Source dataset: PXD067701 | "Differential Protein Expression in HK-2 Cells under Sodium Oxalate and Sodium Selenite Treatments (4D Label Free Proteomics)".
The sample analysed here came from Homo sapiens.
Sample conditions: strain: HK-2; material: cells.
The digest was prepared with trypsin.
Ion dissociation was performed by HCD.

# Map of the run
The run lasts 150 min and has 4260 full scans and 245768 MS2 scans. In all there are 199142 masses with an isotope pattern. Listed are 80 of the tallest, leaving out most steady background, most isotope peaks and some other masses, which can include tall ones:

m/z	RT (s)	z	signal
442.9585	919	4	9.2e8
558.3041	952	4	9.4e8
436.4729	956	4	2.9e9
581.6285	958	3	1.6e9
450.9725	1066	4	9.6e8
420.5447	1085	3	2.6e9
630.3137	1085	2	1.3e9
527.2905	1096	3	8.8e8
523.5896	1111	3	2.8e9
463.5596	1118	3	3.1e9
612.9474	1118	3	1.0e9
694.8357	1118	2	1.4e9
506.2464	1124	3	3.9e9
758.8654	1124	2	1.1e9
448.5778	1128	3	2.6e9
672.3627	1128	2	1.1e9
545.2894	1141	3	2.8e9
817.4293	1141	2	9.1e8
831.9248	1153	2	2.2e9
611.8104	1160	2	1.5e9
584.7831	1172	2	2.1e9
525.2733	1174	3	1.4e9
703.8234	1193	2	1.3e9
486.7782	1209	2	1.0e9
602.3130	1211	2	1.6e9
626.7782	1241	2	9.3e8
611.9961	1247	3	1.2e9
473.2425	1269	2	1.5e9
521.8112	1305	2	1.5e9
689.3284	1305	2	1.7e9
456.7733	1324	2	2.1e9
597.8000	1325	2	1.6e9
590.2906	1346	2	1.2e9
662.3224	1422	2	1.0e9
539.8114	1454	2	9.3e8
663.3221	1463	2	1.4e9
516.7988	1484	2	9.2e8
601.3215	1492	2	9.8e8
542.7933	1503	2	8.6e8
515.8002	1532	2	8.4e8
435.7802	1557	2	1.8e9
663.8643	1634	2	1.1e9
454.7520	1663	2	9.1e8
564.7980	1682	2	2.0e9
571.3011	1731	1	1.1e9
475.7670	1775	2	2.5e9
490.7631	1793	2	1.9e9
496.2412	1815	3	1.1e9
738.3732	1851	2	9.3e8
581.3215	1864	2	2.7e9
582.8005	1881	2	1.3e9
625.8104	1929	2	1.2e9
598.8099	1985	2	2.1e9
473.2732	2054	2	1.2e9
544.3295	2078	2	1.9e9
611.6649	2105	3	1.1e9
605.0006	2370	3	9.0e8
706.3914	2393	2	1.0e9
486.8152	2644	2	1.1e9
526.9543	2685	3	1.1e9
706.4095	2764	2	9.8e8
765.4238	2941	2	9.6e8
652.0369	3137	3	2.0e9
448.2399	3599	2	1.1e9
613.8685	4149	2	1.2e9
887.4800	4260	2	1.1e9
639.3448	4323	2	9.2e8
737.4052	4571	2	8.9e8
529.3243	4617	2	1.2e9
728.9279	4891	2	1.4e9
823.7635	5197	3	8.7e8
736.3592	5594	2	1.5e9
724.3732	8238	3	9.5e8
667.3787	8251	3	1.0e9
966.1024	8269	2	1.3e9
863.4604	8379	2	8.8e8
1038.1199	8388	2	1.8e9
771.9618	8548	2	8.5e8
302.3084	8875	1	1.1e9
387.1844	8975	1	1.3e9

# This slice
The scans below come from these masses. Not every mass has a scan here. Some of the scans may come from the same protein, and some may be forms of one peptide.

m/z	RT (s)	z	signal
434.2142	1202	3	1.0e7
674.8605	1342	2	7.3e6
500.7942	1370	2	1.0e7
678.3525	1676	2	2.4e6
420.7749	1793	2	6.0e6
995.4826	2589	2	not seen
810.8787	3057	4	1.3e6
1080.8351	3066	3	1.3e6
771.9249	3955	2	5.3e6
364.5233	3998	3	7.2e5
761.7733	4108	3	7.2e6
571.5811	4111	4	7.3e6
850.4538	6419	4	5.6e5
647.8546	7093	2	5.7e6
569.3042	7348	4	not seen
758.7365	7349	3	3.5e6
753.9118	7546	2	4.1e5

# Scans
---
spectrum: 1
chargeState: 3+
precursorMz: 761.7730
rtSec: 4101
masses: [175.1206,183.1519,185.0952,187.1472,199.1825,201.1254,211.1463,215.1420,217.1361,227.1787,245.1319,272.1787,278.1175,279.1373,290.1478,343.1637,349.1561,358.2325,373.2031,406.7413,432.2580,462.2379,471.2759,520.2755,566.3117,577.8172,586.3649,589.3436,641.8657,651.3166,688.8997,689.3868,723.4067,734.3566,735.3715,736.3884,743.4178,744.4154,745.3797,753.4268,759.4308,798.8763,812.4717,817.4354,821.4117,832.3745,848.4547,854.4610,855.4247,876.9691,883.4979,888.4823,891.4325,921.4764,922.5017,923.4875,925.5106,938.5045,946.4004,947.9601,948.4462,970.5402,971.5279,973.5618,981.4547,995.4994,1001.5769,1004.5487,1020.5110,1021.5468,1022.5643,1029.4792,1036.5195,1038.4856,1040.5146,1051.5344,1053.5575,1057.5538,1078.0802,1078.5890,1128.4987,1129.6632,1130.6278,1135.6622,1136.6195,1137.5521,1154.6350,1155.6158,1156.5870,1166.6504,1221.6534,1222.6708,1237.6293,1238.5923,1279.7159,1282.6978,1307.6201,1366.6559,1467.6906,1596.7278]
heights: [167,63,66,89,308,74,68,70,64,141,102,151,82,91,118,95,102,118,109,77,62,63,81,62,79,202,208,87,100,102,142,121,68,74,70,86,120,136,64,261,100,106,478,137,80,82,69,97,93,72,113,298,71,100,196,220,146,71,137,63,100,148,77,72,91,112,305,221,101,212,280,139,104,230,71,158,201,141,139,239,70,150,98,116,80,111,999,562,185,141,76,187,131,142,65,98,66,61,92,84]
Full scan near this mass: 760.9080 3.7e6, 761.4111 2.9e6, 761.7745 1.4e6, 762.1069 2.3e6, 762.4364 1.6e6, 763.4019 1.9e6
Assigned peaks:
mz,ion
175.1206,y1
586.3649,y5
812.4717,y7
406.7413,y7++
883.4979,y8
970.5402,y9
1057.5538,y10
1154.6350,y11
577.8172,y11++
1282.6978,y12
641.8657,y12++
876.9691,y16++
1004.5487,y19++
1078.0802,y20++
432.2580,b4
759.4308,b7
888.4823,b8
1001.5769,b9
1129.6632,b10
520.2755,y10-H2O++
1136.6195,y11-H2O
689.3868,y13-H2O++
343.1637,PSSA internal
1078.5890,y20++ isotope
Best match: KFGVVLDEIKPSSAPELQAVR, secure

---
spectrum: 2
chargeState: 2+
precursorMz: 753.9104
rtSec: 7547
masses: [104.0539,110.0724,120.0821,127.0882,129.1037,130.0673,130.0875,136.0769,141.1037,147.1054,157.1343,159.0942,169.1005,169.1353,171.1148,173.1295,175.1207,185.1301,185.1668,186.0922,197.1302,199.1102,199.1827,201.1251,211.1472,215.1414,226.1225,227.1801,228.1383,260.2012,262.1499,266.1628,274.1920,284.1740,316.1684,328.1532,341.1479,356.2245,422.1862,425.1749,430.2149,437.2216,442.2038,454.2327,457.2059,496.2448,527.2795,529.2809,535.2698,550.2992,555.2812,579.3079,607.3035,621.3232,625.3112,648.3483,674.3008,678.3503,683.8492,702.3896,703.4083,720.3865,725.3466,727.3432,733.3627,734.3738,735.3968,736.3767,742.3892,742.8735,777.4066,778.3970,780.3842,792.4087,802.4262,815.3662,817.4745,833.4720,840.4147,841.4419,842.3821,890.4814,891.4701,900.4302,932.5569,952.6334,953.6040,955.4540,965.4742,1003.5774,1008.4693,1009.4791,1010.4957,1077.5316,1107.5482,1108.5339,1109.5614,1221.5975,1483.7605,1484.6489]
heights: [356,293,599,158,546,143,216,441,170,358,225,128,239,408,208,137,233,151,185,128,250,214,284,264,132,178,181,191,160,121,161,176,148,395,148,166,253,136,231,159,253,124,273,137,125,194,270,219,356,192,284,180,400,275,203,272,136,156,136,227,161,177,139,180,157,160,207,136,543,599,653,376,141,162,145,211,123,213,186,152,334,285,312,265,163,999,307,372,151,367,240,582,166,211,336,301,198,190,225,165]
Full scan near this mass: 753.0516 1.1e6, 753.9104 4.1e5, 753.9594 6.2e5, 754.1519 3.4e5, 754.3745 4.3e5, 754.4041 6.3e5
Assigned peaks:
mz,ion
175.1207,y1
274.1920,y2
833.4720,y7
932.5569,y8
1003.5774,y9
341.1479,b3
702.3896,y6-H2O
120.0821,imm. F
136.0769,imm. Y
Best match: DPQYAVILAFDVR, outside chance

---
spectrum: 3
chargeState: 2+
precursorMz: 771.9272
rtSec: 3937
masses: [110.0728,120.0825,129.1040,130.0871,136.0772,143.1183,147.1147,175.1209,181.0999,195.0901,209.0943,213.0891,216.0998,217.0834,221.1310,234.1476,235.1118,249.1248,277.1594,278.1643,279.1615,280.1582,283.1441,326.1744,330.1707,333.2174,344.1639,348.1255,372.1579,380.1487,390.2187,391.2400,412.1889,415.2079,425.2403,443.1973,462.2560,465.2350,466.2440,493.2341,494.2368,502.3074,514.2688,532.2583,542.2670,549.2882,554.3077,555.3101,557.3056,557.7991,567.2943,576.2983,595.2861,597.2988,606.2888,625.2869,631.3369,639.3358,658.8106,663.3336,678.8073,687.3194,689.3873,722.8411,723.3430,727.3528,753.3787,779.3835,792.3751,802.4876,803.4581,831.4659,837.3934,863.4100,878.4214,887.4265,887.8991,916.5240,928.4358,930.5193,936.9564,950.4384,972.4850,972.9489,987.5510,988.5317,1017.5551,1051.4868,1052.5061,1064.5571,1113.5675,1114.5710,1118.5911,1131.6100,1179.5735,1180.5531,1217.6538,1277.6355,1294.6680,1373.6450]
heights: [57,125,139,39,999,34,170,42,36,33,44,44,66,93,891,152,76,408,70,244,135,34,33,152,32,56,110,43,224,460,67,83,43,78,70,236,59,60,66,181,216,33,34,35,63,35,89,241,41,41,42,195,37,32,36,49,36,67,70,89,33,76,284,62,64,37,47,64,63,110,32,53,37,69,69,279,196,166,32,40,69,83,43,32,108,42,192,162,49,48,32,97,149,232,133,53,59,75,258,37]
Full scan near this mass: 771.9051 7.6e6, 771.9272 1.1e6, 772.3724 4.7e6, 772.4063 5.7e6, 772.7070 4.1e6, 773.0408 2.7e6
Assigned peaks:
mz,ion
147.1147,y1
502.3074,y5
631.3369,y6
831.4659,y8
930.5193,y9
987.5510,y10
1118.5911,y11
1217.6538,y12
213.0891,b2
326.1744,b3
425.2403,b4
129.1040,y1-H2O
130.0871,y1-NH3
595.2861,b6-H2O
Best match: DPIVMGVTVEAGQVK, probable

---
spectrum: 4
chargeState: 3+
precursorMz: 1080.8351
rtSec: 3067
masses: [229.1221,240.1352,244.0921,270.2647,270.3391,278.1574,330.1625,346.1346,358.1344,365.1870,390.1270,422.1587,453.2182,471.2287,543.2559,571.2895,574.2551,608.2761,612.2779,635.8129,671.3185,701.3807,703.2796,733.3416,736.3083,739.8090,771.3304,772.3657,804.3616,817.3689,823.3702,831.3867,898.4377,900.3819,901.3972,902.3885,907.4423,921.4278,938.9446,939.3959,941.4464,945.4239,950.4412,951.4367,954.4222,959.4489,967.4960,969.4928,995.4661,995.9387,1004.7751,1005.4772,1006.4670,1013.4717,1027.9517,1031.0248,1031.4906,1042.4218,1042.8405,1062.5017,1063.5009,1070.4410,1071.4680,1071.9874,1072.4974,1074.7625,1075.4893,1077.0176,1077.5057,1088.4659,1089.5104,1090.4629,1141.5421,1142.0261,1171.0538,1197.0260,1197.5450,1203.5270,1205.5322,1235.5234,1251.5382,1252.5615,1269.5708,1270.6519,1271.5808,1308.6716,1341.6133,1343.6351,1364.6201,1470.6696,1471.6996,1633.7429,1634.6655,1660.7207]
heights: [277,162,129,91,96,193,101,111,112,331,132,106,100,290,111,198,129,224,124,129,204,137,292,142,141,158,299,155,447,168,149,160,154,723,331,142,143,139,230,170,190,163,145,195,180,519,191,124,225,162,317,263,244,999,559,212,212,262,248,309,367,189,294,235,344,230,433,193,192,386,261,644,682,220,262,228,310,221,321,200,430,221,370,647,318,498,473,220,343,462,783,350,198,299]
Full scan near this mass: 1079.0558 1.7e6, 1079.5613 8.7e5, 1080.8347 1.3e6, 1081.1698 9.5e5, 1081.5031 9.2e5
Assigned peaks:
mz,ion
278.1574,y2
365.1870,y3
608.2761,y5
771.3304,y6
900.3819,y7
1013.4717,y8
1141.5421,y9
571.2895,y9++
635.8129,y10++
1341.6133,y11
671.3185,y11++
1470.6696,y12
1633.7429,y13
817.3689,y13++
995.4661,y16++
1205.5322,y19++
1269.5708,y20++
229.1221,b2
330.1625,b3
703.2796,b6
831.3867,b7
959.4489,b8
1088.4659,b9
1251.5382,b10
1364.6201,b11
804.3616,b13++
1171.0538,b19++
1197.0260,y19-NH3++
1071.4680,b9-NH3
244.0921,NE internal
422.1587,EYE internal
Best match: DLTDEEKQEYLNEYEAEKIEYNESMK, secure

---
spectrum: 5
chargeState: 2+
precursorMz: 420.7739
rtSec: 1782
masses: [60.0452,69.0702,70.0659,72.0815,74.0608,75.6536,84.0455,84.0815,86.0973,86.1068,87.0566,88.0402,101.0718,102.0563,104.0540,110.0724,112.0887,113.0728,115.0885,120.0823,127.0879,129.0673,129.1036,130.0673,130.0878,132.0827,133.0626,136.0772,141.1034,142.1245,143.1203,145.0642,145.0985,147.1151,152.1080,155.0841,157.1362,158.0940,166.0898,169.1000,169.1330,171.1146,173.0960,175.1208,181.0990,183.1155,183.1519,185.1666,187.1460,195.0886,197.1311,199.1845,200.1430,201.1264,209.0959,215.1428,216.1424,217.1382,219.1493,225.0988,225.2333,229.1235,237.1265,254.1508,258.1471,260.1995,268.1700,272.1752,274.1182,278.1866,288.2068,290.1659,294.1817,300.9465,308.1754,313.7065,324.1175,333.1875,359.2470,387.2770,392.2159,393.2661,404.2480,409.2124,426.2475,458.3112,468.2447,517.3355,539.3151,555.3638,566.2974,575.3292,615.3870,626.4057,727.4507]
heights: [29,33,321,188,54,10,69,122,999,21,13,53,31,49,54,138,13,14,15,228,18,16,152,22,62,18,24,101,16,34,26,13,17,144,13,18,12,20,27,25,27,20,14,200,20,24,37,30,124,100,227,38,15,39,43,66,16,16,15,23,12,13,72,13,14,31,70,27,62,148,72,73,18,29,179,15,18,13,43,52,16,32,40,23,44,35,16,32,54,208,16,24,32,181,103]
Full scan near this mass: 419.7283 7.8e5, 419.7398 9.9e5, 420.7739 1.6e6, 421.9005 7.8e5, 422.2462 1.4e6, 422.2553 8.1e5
Assigned peaks:
mz,ion
175.1208,y1
288.2068,y2
359.2470,y3
458.3112,y4
555.3638,y5
278.1866,y5++
626.4057,y6
313.7065,y6++
727.4507,y7
215.1428,b2
158.0940,y1-NH3
197.1311,b2-H2O
268.1700,b3-H2O
187.1460,a2
141.1034,AP-CO internal
143.1203,VA-CO internal
145.0985,TA-CO internal
155.0841,TA-H2O internal
169.1000,AP internal
171.1146,VA internal
173.0960,TA internal
70.0659,imm. P
72.0815,imm. V
74.0608,imm. T
86.0973,imm. L/I
112.0887,imm. R-NH3
Best match: ITAPVALR, secure

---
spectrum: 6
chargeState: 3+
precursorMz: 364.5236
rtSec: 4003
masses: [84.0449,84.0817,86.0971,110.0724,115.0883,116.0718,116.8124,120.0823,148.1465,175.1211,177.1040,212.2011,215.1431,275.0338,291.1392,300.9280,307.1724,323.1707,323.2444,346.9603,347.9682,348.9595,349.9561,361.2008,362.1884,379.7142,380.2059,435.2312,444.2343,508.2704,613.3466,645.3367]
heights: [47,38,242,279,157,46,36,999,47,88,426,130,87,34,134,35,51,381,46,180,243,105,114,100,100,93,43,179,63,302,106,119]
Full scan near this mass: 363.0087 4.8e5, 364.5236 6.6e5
Assigned peaks:
mz,ion
175.1211,y1
361.2008,y2
508.2704,y3
645.3367,y4
323.1707,y4++
379.7142,y5++
444.2343,y6++
435.2312,y6-H2O++
177.1040,a2
84.0449,imm. E-H2O
86.0971,imm. L/I
110.0724,imm. H
120.0823,imm. F
Best match: GFELHFWR, secure

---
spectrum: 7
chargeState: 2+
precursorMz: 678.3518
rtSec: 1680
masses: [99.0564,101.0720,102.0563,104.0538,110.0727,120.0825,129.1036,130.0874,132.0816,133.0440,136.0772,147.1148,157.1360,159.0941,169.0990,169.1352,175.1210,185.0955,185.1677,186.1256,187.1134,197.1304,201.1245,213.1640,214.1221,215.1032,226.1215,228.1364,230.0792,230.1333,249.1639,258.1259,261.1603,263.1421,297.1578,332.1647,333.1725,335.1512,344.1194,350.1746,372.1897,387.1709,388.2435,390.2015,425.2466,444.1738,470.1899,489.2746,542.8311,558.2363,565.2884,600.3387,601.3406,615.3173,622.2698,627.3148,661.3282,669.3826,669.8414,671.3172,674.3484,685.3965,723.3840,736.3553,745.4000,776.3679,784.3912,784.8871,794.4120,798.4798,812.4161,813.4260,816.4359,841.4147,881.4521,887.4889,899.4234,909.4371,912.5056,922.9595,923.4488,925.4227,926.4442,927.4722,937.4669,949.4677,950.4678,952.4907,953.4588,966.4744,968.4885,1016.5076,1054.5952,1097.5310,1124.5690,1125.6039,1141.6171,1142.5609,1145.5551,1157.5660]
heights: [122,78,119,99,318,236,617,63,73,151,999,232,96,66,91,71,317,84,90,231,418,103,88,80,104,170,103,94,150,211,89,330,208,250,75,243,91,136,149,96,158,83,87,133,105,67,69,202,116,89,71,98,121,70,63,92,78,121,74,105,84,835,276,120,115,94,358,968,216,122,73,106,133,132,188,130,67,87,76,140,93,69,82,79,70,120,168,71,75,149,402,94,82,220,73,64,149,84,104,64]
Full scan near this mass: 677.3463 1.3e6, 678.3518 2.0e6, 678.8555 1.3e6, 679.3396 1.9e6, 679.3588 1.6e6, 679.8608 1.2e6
Assigned peaks:
mz,ion
147.1148,y1
261.1603,y2
390.2015,y3
489.2746,y4
685.3965,y6
798.4798,y7
912.5056,y8
1141.6171,y10
215.1032,b2
444.1738,b4
671.3172,b6
966.4744,b9
129.1036,y1-H2O
130.0874,y1-NH3
372.1897,y3-H2O
1124.5690,y10-NH3
949.4677,b9-NH3
669.8414,parent-NH3++
102.0563,imm. E
Best match: DVNDNIPVVENK, secure

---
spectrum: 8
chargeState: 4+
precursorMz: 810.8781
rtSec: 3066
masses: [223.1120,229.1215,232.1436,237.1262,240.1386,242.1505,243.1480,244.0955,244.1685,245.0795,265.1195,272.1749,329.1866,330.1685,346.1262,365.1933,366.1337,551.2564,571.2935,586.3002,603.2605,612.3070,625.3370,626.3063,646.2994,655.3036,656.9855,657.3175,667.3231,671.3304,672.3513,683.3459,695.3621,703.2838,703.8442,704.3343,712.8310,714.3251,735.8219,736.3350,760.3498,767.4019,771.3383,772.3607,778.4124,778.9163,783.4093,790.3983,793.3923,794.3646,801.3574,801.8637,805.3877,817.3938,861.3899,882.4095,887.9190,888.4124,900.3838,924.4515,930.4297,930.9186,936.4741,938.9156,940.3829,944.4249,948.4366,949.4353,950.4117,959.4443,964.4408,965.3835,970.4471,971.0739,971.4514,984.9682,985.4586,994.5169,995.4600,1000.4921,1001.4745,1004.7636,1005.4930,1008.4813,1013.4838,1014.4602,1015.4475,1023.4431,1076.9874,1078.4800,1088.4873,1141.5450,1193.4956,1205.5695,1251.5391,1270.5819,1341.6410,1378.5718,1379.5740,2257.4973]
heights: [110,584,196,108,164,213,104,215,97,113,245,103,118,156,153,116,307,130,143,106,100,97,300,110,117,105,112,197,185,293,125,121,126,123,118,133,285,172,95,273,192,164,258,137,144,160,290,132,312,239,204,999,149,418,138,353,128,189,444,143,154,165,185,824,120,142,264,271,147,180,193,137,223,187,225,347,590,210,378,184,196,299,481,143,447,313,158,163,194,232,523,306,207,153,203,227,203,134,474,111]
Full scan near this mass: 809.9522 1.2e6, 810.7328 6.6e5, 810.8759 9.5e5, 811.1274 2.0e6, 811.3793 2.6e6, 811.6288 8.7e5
The same neutral mass as scan 4, in a different charge state and at about the same time. The peaks in common include that scan's b9, b10, y6, y7, y9, y11, y11++ and y16++.
Assigned peaks:
mz,ion
771.3383,y6
900.3838,y7
1141.5450,y9
1270.5819,y10
1341.6410,y11
671.3304,y11++
938.9156,y15++
995.4600,y16++
1076.9874,y17++
1004.7636,y24+++
229.1215,b2
330.1685,b3
703.2838,b6
959.4443,b8
1088.4873,b9
1251.5391,b10
950.4117,b15++
346.1262,TDE internal
Best match: DLTDEEKQEYLNEYEAEKIEYNESMK, probable

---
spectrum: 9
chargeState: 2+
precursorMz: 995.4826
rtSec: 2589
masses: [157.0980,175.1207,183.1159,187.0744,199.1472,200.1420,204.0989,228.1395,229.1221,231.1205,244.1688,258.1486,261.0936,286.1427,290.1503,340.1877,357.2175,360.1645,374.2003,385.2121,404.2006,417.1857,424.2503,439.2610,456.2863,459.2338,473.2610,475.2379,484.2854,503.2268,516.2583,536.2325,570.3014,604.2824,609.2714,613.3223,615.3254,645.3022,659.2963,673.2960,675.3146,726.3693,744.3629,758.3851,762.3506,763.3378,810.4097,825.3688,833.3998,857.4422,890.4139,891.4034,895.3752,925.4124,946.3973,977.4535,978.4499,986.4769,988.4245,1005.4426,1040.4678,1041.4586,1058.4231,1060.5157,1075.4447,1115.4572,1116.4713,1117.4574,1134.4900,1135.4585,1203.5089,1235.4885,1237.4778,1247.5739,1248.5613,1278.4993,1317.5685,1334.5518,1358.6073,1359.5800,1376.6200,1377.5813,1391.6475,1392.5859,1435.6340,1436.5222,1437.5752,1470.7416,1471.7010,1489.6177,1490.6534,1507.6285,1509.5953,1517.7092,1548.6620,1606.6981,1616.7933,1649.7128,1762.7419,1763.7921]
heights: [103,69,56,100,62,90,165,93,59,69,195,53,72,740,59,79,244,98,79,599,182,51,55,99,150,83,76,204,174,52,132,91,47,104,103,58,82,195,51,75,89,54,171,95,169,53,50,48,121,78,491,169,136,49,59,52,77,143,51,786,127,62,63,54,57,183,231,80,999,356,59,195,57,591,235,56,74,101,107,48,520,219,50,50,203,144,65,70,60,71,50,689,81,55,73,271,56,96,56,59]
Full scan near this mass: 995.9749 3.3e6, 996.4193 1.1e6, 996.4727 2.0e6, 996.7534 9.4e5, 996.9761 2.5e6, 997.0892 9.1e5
Assigned peaks:
mz,ion
175.1207,y1
536.2325,y5
673.2960,y6
946.3973,y8
1075.4447,y9
1235.4885,y10
1334.5518,y11
1548.6620,y13
1649.7128,y14
825.3688,y14++
228.1395,b2
1058.4231,y9-NH3
424.2503,b4-H2O
200.1420,a2
986.4769,parent-H2O++
Best match: QVLTLTVC(+57.02)EC(+57.02)LHGSGC(+57.02)R, probable

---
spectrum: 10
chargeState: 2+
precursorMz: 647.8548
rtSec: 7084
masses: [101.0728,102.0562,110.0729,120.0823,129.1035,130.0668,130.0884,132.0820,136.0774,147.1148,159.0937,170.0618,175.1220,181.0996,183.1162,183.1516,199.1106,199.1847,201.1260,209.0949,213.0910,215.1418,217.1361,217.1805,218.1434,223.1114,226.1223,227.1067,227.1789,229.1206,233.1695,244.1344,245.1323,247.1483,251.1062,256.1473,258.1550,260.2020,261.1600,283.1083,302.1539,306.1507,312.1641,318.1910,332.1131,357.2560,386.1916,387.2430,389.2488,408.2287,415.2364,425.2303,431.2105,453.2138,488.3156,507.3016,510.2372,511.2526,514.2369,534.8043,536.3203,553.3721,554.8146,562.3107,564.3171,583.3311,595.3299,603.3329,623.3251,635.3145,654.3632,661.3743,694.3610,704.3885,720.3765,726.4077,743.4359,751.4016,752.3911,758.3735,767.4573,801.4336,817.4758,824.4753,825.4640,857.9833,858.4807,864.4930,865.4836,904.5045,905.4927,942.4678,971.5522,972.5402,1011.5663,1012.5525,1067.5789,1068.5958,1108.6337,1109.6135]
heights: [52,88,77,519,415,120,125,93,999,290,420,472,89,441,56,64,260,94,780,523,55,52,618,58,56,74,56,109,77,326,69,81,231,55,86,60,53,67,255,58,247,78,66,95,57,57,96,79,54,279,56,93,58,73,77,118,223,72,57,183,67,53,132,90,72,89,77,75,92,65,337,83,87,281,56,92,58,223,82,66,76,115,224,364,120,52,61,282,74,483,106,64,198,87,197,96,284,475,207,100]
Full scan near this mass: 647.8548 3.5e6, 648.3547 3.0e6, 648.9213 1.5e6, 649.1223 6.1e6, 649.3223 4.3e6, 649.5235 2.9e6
Assigned peaks:
mz,ion
147.1148,y1
261.1600,y2
408.2287,y3
507.3016,y4
654.3632,y5
767.4573,y6
824.4753,y7
971.5522,y8
1068.5958,y9
534.8043,y9++
583.3311,y10++
227.1067,b2
129.1035,y1-H2O
130.0884,y1-NH3
244.1344,y2-NH3
209.0949,b2-H2O
306.1507,b3-H2O
453.2138,b4-H2O
510.2372,b5-H2O
623.3251,b6-H2O
102.0562,a1
199.1106,a2
302.1539,PFG internal
415.2364,PFGI internal
562.3107,PFGIF internal
120.0823,imm. F
Best match: EPPFGIFVFNK, secure

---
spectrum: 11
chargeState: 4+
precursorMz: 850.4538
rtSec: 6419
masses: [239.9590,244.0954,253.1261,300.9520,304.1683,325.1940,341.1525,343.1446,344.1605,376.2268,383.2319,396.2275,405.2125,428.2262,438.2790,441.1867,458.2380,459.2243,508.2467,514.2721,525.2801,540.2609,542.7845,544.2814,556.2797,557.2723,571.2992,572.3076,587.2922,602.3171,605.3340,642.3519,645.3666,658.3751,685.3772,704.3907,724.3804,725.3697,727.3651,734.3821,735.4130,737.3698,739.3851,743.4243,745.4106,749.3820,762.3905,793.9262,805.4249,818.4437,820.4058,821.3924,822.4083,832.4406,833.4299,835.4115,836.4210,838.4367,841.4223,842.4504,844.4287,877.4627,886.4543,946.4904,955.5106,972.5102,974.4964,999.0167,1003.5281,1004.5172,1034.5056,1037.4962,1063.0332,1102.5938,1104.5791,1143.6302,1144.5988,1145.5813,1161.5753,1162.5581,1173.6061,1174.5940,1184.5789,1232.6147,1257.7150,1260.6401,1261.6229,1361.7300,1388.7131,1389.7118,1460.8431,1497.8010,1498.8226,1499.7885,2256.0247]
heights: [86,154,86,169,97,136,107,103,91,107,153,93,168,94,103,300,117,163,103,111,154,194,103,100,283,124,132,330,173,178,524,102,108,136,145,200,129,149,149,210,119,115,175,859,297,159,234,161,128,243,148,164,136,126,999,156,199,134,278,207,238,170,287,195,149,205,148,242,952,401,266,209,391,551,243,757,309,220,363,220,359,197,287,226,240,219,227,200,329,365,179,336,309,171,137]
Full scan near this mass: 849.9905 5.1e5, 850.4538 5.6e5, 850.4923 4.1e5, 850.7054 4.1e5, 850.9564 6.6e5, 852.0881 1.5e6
Assigned peaks:
mz,ion
304.1683,y2
405.2125,y3
605.3340,y5
704.3907,y6
818.4437,y7
946.4904,y8
1003.5281,y9
1102.5938,y10
1173.6061,y11
1497.8010,y14
762.3905,b6
833.4299,b7
1161.5753,b11
1260.6401,b12
542.7845,y10-H2O++
734.3821,b14-H2O++
841.4223,b16-H2O++
877.4627,b17-NH3++
1104.5791,b21-H2O++
1388.7131,b27-H2O++
805.4249,a7
343.1446,MPN internal
383.2319,PTLA internal
396.2275,PNIA internal
514.2721,PTLAM internal
556.2797,PSSGVQ internal
Best match: ERESFLAPSSGVQPTLAMPNIAVGQNVTVTER, probable

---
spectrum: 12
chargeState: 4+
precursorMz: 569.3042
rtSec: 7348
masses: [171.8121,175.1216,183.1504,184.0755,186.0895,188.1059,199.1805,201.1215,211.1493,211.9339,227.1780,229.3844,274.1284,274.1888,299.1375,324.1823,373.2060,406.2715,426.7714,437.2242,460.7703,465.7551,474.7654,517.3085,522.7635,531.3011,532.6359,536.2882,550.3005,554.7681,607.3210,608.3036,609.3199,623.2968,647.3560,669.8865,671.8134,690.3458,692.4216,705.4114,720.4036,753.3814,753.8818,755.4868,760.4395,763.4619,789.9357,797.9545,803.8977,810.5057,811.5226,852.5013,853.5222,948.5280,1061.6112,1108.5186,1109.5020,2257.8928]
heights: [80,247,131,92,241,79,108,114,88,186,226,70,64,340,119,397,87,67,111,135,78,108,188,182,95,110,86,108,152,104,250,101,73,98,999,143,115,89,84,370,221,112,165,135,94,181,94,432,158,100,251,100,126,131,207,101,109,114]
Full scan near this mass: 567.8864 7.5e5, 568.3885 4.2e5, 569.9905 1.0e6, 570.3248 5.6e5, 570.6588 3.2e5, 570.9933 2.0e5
Assigned peaks:
mz,ion
175.1216,y1
274.1888,y2
536.2882,y4
607.3210,y5
720.4036,y6
1108.5186,b10
554.7681,b10++
671.8134,b12++
Best match: ASVMLEHDPQYAVILAFDVR, probable

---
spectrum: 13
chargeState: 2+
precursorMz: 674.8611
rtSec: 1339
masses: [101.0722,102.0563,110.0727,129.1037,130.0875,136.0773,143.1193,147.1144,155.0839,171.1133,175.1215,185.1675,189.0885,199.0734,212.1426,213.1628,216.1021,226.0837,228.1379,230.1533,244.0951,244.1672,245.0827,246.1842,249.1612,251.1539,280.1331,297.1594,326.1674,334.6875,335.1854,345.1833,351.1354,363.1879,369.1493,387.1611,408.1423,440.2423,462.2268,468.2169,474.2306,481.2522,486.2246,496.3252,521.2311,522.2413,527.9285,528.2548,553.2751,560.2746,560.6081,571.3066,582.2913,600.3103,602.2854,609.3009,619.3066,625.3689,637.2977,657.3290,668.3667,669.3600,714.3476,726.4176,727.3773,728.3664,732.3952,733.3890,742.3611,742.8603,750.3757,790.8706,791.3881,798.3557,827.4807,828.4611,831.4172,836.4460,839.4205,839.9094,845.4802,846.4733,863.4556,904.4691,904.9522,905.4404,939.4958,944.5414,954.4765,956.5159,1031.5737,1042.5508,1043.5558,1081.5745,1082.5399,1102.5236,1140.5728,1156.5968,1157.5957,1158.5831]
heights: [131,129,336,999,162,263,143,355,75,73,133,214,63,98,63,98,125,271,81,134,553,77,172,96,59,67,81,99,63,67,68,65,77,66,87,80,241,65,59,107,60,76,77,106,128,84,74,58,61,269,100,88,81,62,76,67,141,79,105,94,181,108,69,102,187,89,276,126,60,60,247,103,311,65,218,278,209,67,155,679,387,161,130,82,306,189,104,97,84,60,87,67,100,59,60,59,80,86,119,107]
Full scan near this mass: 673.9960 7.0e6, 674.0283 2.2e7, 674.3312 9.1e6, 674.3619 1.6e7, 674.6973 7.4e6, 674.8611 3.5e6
Assigned peaks:
mz,ion
147.1144,y1
363.1879,y3
619.3066,y5
732.3952,y6
845.4802,y7
944.5414,y8
1031.5737,y9
129.1037,y1-H2O
130.0875,y1-NH3
345.1833,y3-H2O
602.2854,y5-NH3
828.4611,y7-NH3
199.0734,b2-H2O
486.2246,b5-H2O
102.0563,a1
189.0885,a2
101.0722,imm. Q
Best match: ESTSVLLQQSEK, secure

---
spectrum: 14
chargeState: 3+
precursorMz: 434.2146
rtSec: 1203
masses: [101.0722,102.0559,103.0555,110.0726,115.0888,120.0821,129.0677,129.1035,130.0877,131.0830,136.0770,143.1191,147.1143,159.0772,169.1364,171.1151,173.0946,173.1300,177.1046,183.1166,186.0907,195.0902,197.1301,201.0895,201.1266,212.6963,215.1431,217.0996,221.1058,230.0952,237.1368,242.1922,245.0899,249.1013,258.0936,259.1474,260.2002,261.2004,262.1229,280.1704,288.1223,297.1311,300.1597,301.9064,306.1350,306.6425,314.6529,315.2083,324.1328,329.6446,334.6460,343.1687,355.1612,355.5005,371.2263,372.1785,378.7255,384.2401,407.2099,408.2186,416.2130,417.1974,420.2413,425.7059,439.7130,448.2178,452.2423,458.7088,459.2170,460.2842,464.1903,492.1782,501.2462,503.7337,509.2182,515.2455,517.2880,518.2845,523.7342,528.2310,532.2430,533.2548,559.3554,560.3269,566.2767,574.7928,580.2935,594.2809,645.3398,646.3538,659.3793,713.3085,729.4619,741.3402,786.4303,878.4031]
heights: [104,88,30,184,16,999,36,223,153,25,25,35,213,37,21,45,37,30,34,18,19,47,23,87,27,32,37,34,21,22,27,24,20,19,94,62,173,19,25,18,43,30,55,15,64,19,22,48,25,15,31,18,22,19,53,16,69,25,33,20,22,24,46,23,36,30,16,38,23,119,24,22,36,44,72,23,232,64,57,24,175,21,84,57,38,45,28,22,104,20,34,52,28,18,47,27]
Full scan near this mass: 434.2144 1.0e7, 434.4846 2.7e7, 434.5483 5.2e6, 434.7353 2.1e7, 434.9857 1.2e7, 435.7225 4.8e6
Assigned peaks:
mz,ion
147.1143,y1
260.2002,y2
517.2880,y4
259.1474,y4++
645.3398,y6
195.0902,b2
324.1328,b3
509.2182,b5
713.3085,b7
129.1035,y1-H2O
130.0877,y1-NH3
129.0677,GA internal
186.0907,QG internal
258.0936,PC(+57.02) internal
262.1229,GFG internal
101.0722,imm. Q
102.0559,imm. E
110.0726,imm. H
120.0821,imm. F
Best match: GHEQGFGAPC(+57.02)LK, secure

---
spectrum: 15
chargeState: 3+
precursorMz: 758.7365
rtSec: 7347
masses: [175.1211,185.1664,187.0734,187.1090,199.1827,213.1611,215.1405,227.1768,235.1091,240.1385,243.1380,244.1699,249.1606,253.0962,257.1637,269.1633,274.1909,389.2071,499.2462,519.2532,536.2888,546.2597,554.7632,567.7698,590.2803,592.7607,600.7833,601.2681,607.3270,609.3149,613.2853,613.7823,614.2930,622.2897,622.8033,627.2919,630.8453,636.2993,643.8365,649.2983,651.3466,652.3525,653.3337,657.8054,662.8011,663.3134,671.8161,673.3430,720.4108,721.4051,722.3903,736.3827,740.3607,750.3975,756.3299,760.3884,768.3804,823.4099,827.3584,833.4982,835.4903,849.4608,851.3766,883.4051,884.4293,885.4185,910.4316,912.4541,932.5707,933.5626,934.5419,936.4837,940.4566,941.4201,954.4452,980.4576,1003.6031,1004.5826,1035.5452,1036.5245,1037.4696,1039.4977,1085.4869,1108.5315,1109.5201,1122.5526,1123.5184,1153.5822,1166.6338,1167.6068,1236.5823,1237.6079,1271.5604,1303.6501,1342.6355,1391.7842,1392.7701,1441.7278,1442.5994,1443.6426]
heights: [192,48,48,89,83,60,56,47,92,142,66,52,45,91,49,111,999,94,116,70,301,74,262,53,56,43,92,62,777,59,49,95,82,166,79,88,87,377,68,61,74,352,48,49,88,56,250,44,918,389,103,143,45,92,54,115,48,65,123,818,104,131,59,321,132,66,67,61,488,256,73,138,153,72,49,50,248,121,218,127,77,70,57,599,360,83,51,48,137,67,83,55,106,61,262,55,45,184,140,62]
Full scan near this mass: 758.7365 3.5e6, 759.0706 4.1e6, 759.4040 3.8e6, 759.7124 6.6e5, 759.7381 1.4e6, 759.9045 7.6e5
Same neutral mass as scan 12, at another charge and at about the same time. Shared peaks include that scan's b10, b10++, b12++, y1, y2, y4, y5 and y6.
Assigned peaks:
mz,ion
175.1211,y1
274.1909,y2
536.2888,y4
607.3270,y5
720.4108,y6
833.4982,y7
932.5707,y8
1003.6031,y9
1391.7842,y12
768.3804,b7
883.4051,b8
980.4576,b9
1108.5315,b10
554.7632,b10++
636.2993,b11++
1342.6355,b12
671.8161,b12++
257.1637,y2-NH3
240.1385,b3-H2O
627.2919,b11-H2O++
185.1664,VI-CO internal
187.1090,SV internal
199.1827,IL-CO internal
213.1611,VI internal
215.1405,LE-CO internal
227.1768,IL internal
235.1091,YA internal
243.1380,LE internal
253.0962,HD internal
Best match: ASVMLEHDPQYAVILAFDVR, secure

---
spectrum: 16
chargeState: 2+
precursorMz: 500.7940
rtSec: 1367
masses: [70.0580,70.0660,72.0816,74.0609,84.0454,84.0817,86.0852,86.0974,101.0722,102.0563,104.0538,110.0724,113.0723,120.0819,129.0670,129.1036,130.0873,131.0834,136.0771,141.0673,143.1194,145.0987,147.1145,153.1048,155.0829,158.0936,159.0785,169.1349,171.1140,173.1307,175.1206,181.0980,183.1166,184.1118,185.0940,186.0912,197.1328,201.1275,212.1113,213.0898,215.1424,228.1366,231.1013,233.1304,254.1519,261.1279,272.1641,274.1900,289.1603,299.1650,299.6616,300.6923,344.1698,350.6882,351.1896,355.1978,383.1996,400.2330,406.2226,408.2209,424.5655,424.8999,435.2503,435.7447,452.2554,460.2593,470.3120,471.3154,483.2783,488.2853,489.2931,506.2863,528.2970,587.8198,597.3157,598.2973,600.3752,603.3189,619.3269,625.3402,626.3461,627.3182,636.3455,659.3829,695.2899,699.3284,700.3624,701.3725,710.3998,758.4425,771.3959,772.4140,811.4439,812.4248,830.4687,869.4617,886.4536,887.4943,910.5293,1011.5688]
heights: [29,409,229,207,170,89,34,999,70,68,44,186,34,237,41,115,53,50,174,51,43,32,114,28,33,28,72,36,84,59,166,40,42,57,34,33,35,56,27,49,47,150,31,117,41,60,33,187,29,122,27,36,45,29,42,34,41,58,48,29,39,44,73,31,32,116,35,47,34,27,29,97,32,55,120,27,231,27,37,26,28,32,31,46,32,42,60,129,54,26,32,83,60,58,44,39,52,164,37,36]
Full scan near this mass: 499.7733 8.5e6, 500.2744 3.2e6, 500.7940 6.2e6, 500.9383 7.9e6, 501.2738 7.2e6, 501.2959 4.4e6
Assigned peaks:
mz,ion
147.1145,y1
600.3752,y6
300.6923,y6++
830.4687,y8
887.4943,y9
171.1140,b2
272.1641,b3
129.1036,y1-H2O
130.0873,y1-NH3
435.2503,y9-H2O++
435.7447,y9-NH3++
153.1048,b2-H2O
254.1519,b3-H2O
383.1996,b4-H2O
143.1194,a2
70.0660,imm. P
72.0816,imm. V
74.0609,imm. T
84.0454,imm. E-H2O
84.0817,imm. K-NH3
86.0974,imm. L/I
102.0563,imm. E
Best match: IGTEPSLGVK, uncertain

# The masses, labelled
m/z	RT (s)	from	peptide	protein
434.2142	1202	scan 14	GHEQGFGAPC(+57.02)LK	TES
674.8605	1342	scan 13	ESTSVLLQQSEK	DSG2
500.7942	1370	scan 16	IGTEPSLGVK (uncertain)	BCAT1, if the peptide is right
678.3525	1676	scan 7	DVNDNIPVVENK	DSG2
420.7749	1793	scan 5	ITAPVALR	DSG2
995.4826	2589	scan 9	QVLTLTVC(+57.02)EC(+57.02)LHGSGC(+57.02)R	DSG2
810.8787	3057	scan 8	DLTDEEKQEYLNEYEAEKIEYNESMK	SMARCE1
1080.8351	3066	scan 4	DLTDEEKQEYLNEYEAEKIEYNESMK	SMARCE1
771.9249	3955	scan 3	DPIVMGVTVEAGQVK	EIF5B
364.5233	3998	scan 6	GFELHFWR	TES
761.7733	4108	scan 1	KFGVVLDEIKPSSAPELQAVR	COPE
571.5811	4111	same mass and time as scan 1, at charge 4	KFGVVLDEIKPSSAPELQAVR	COPE
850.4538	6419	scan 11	ERESFLAPSSGVQPTLAMPNIAVGQNVTVTER	DSG2
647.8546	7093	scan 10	EPPFGIFVFNK	DSG2
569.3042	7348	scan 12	ASVMLEHDPQYAVILAFDVR	EIF5B
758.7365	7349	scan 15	ASVMLEHDPQYAVILAFDVR	EIF5B
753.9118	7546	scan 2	DPQYAVILAFDVR (only a guess)	EIF5B, if the peptide is right

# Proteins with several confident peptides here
- Scans 3, 12 and 15: 2 peptides of Eukaryotic translation initiation factor 5B (EIF5B, O60841). These scans cover residues 1021-1040 and 1106-1120 of its 1220 residues. Scan 2 may belong here too.
- Scans 5, 7, 9, 10, 11 and 13: 6 peptides of Desmoglein-2 (DSG2, Q14126). These scans cover residues 52-59, 96-106, 264-275, 550-561, 584-600 and 1018-1049 of its 1118 residues.
- Scans 6 and 14: 2 peptides of Testin (TES, Q9UGI8). These scans cover residues 13-24 and 31-38 of its 421 residues.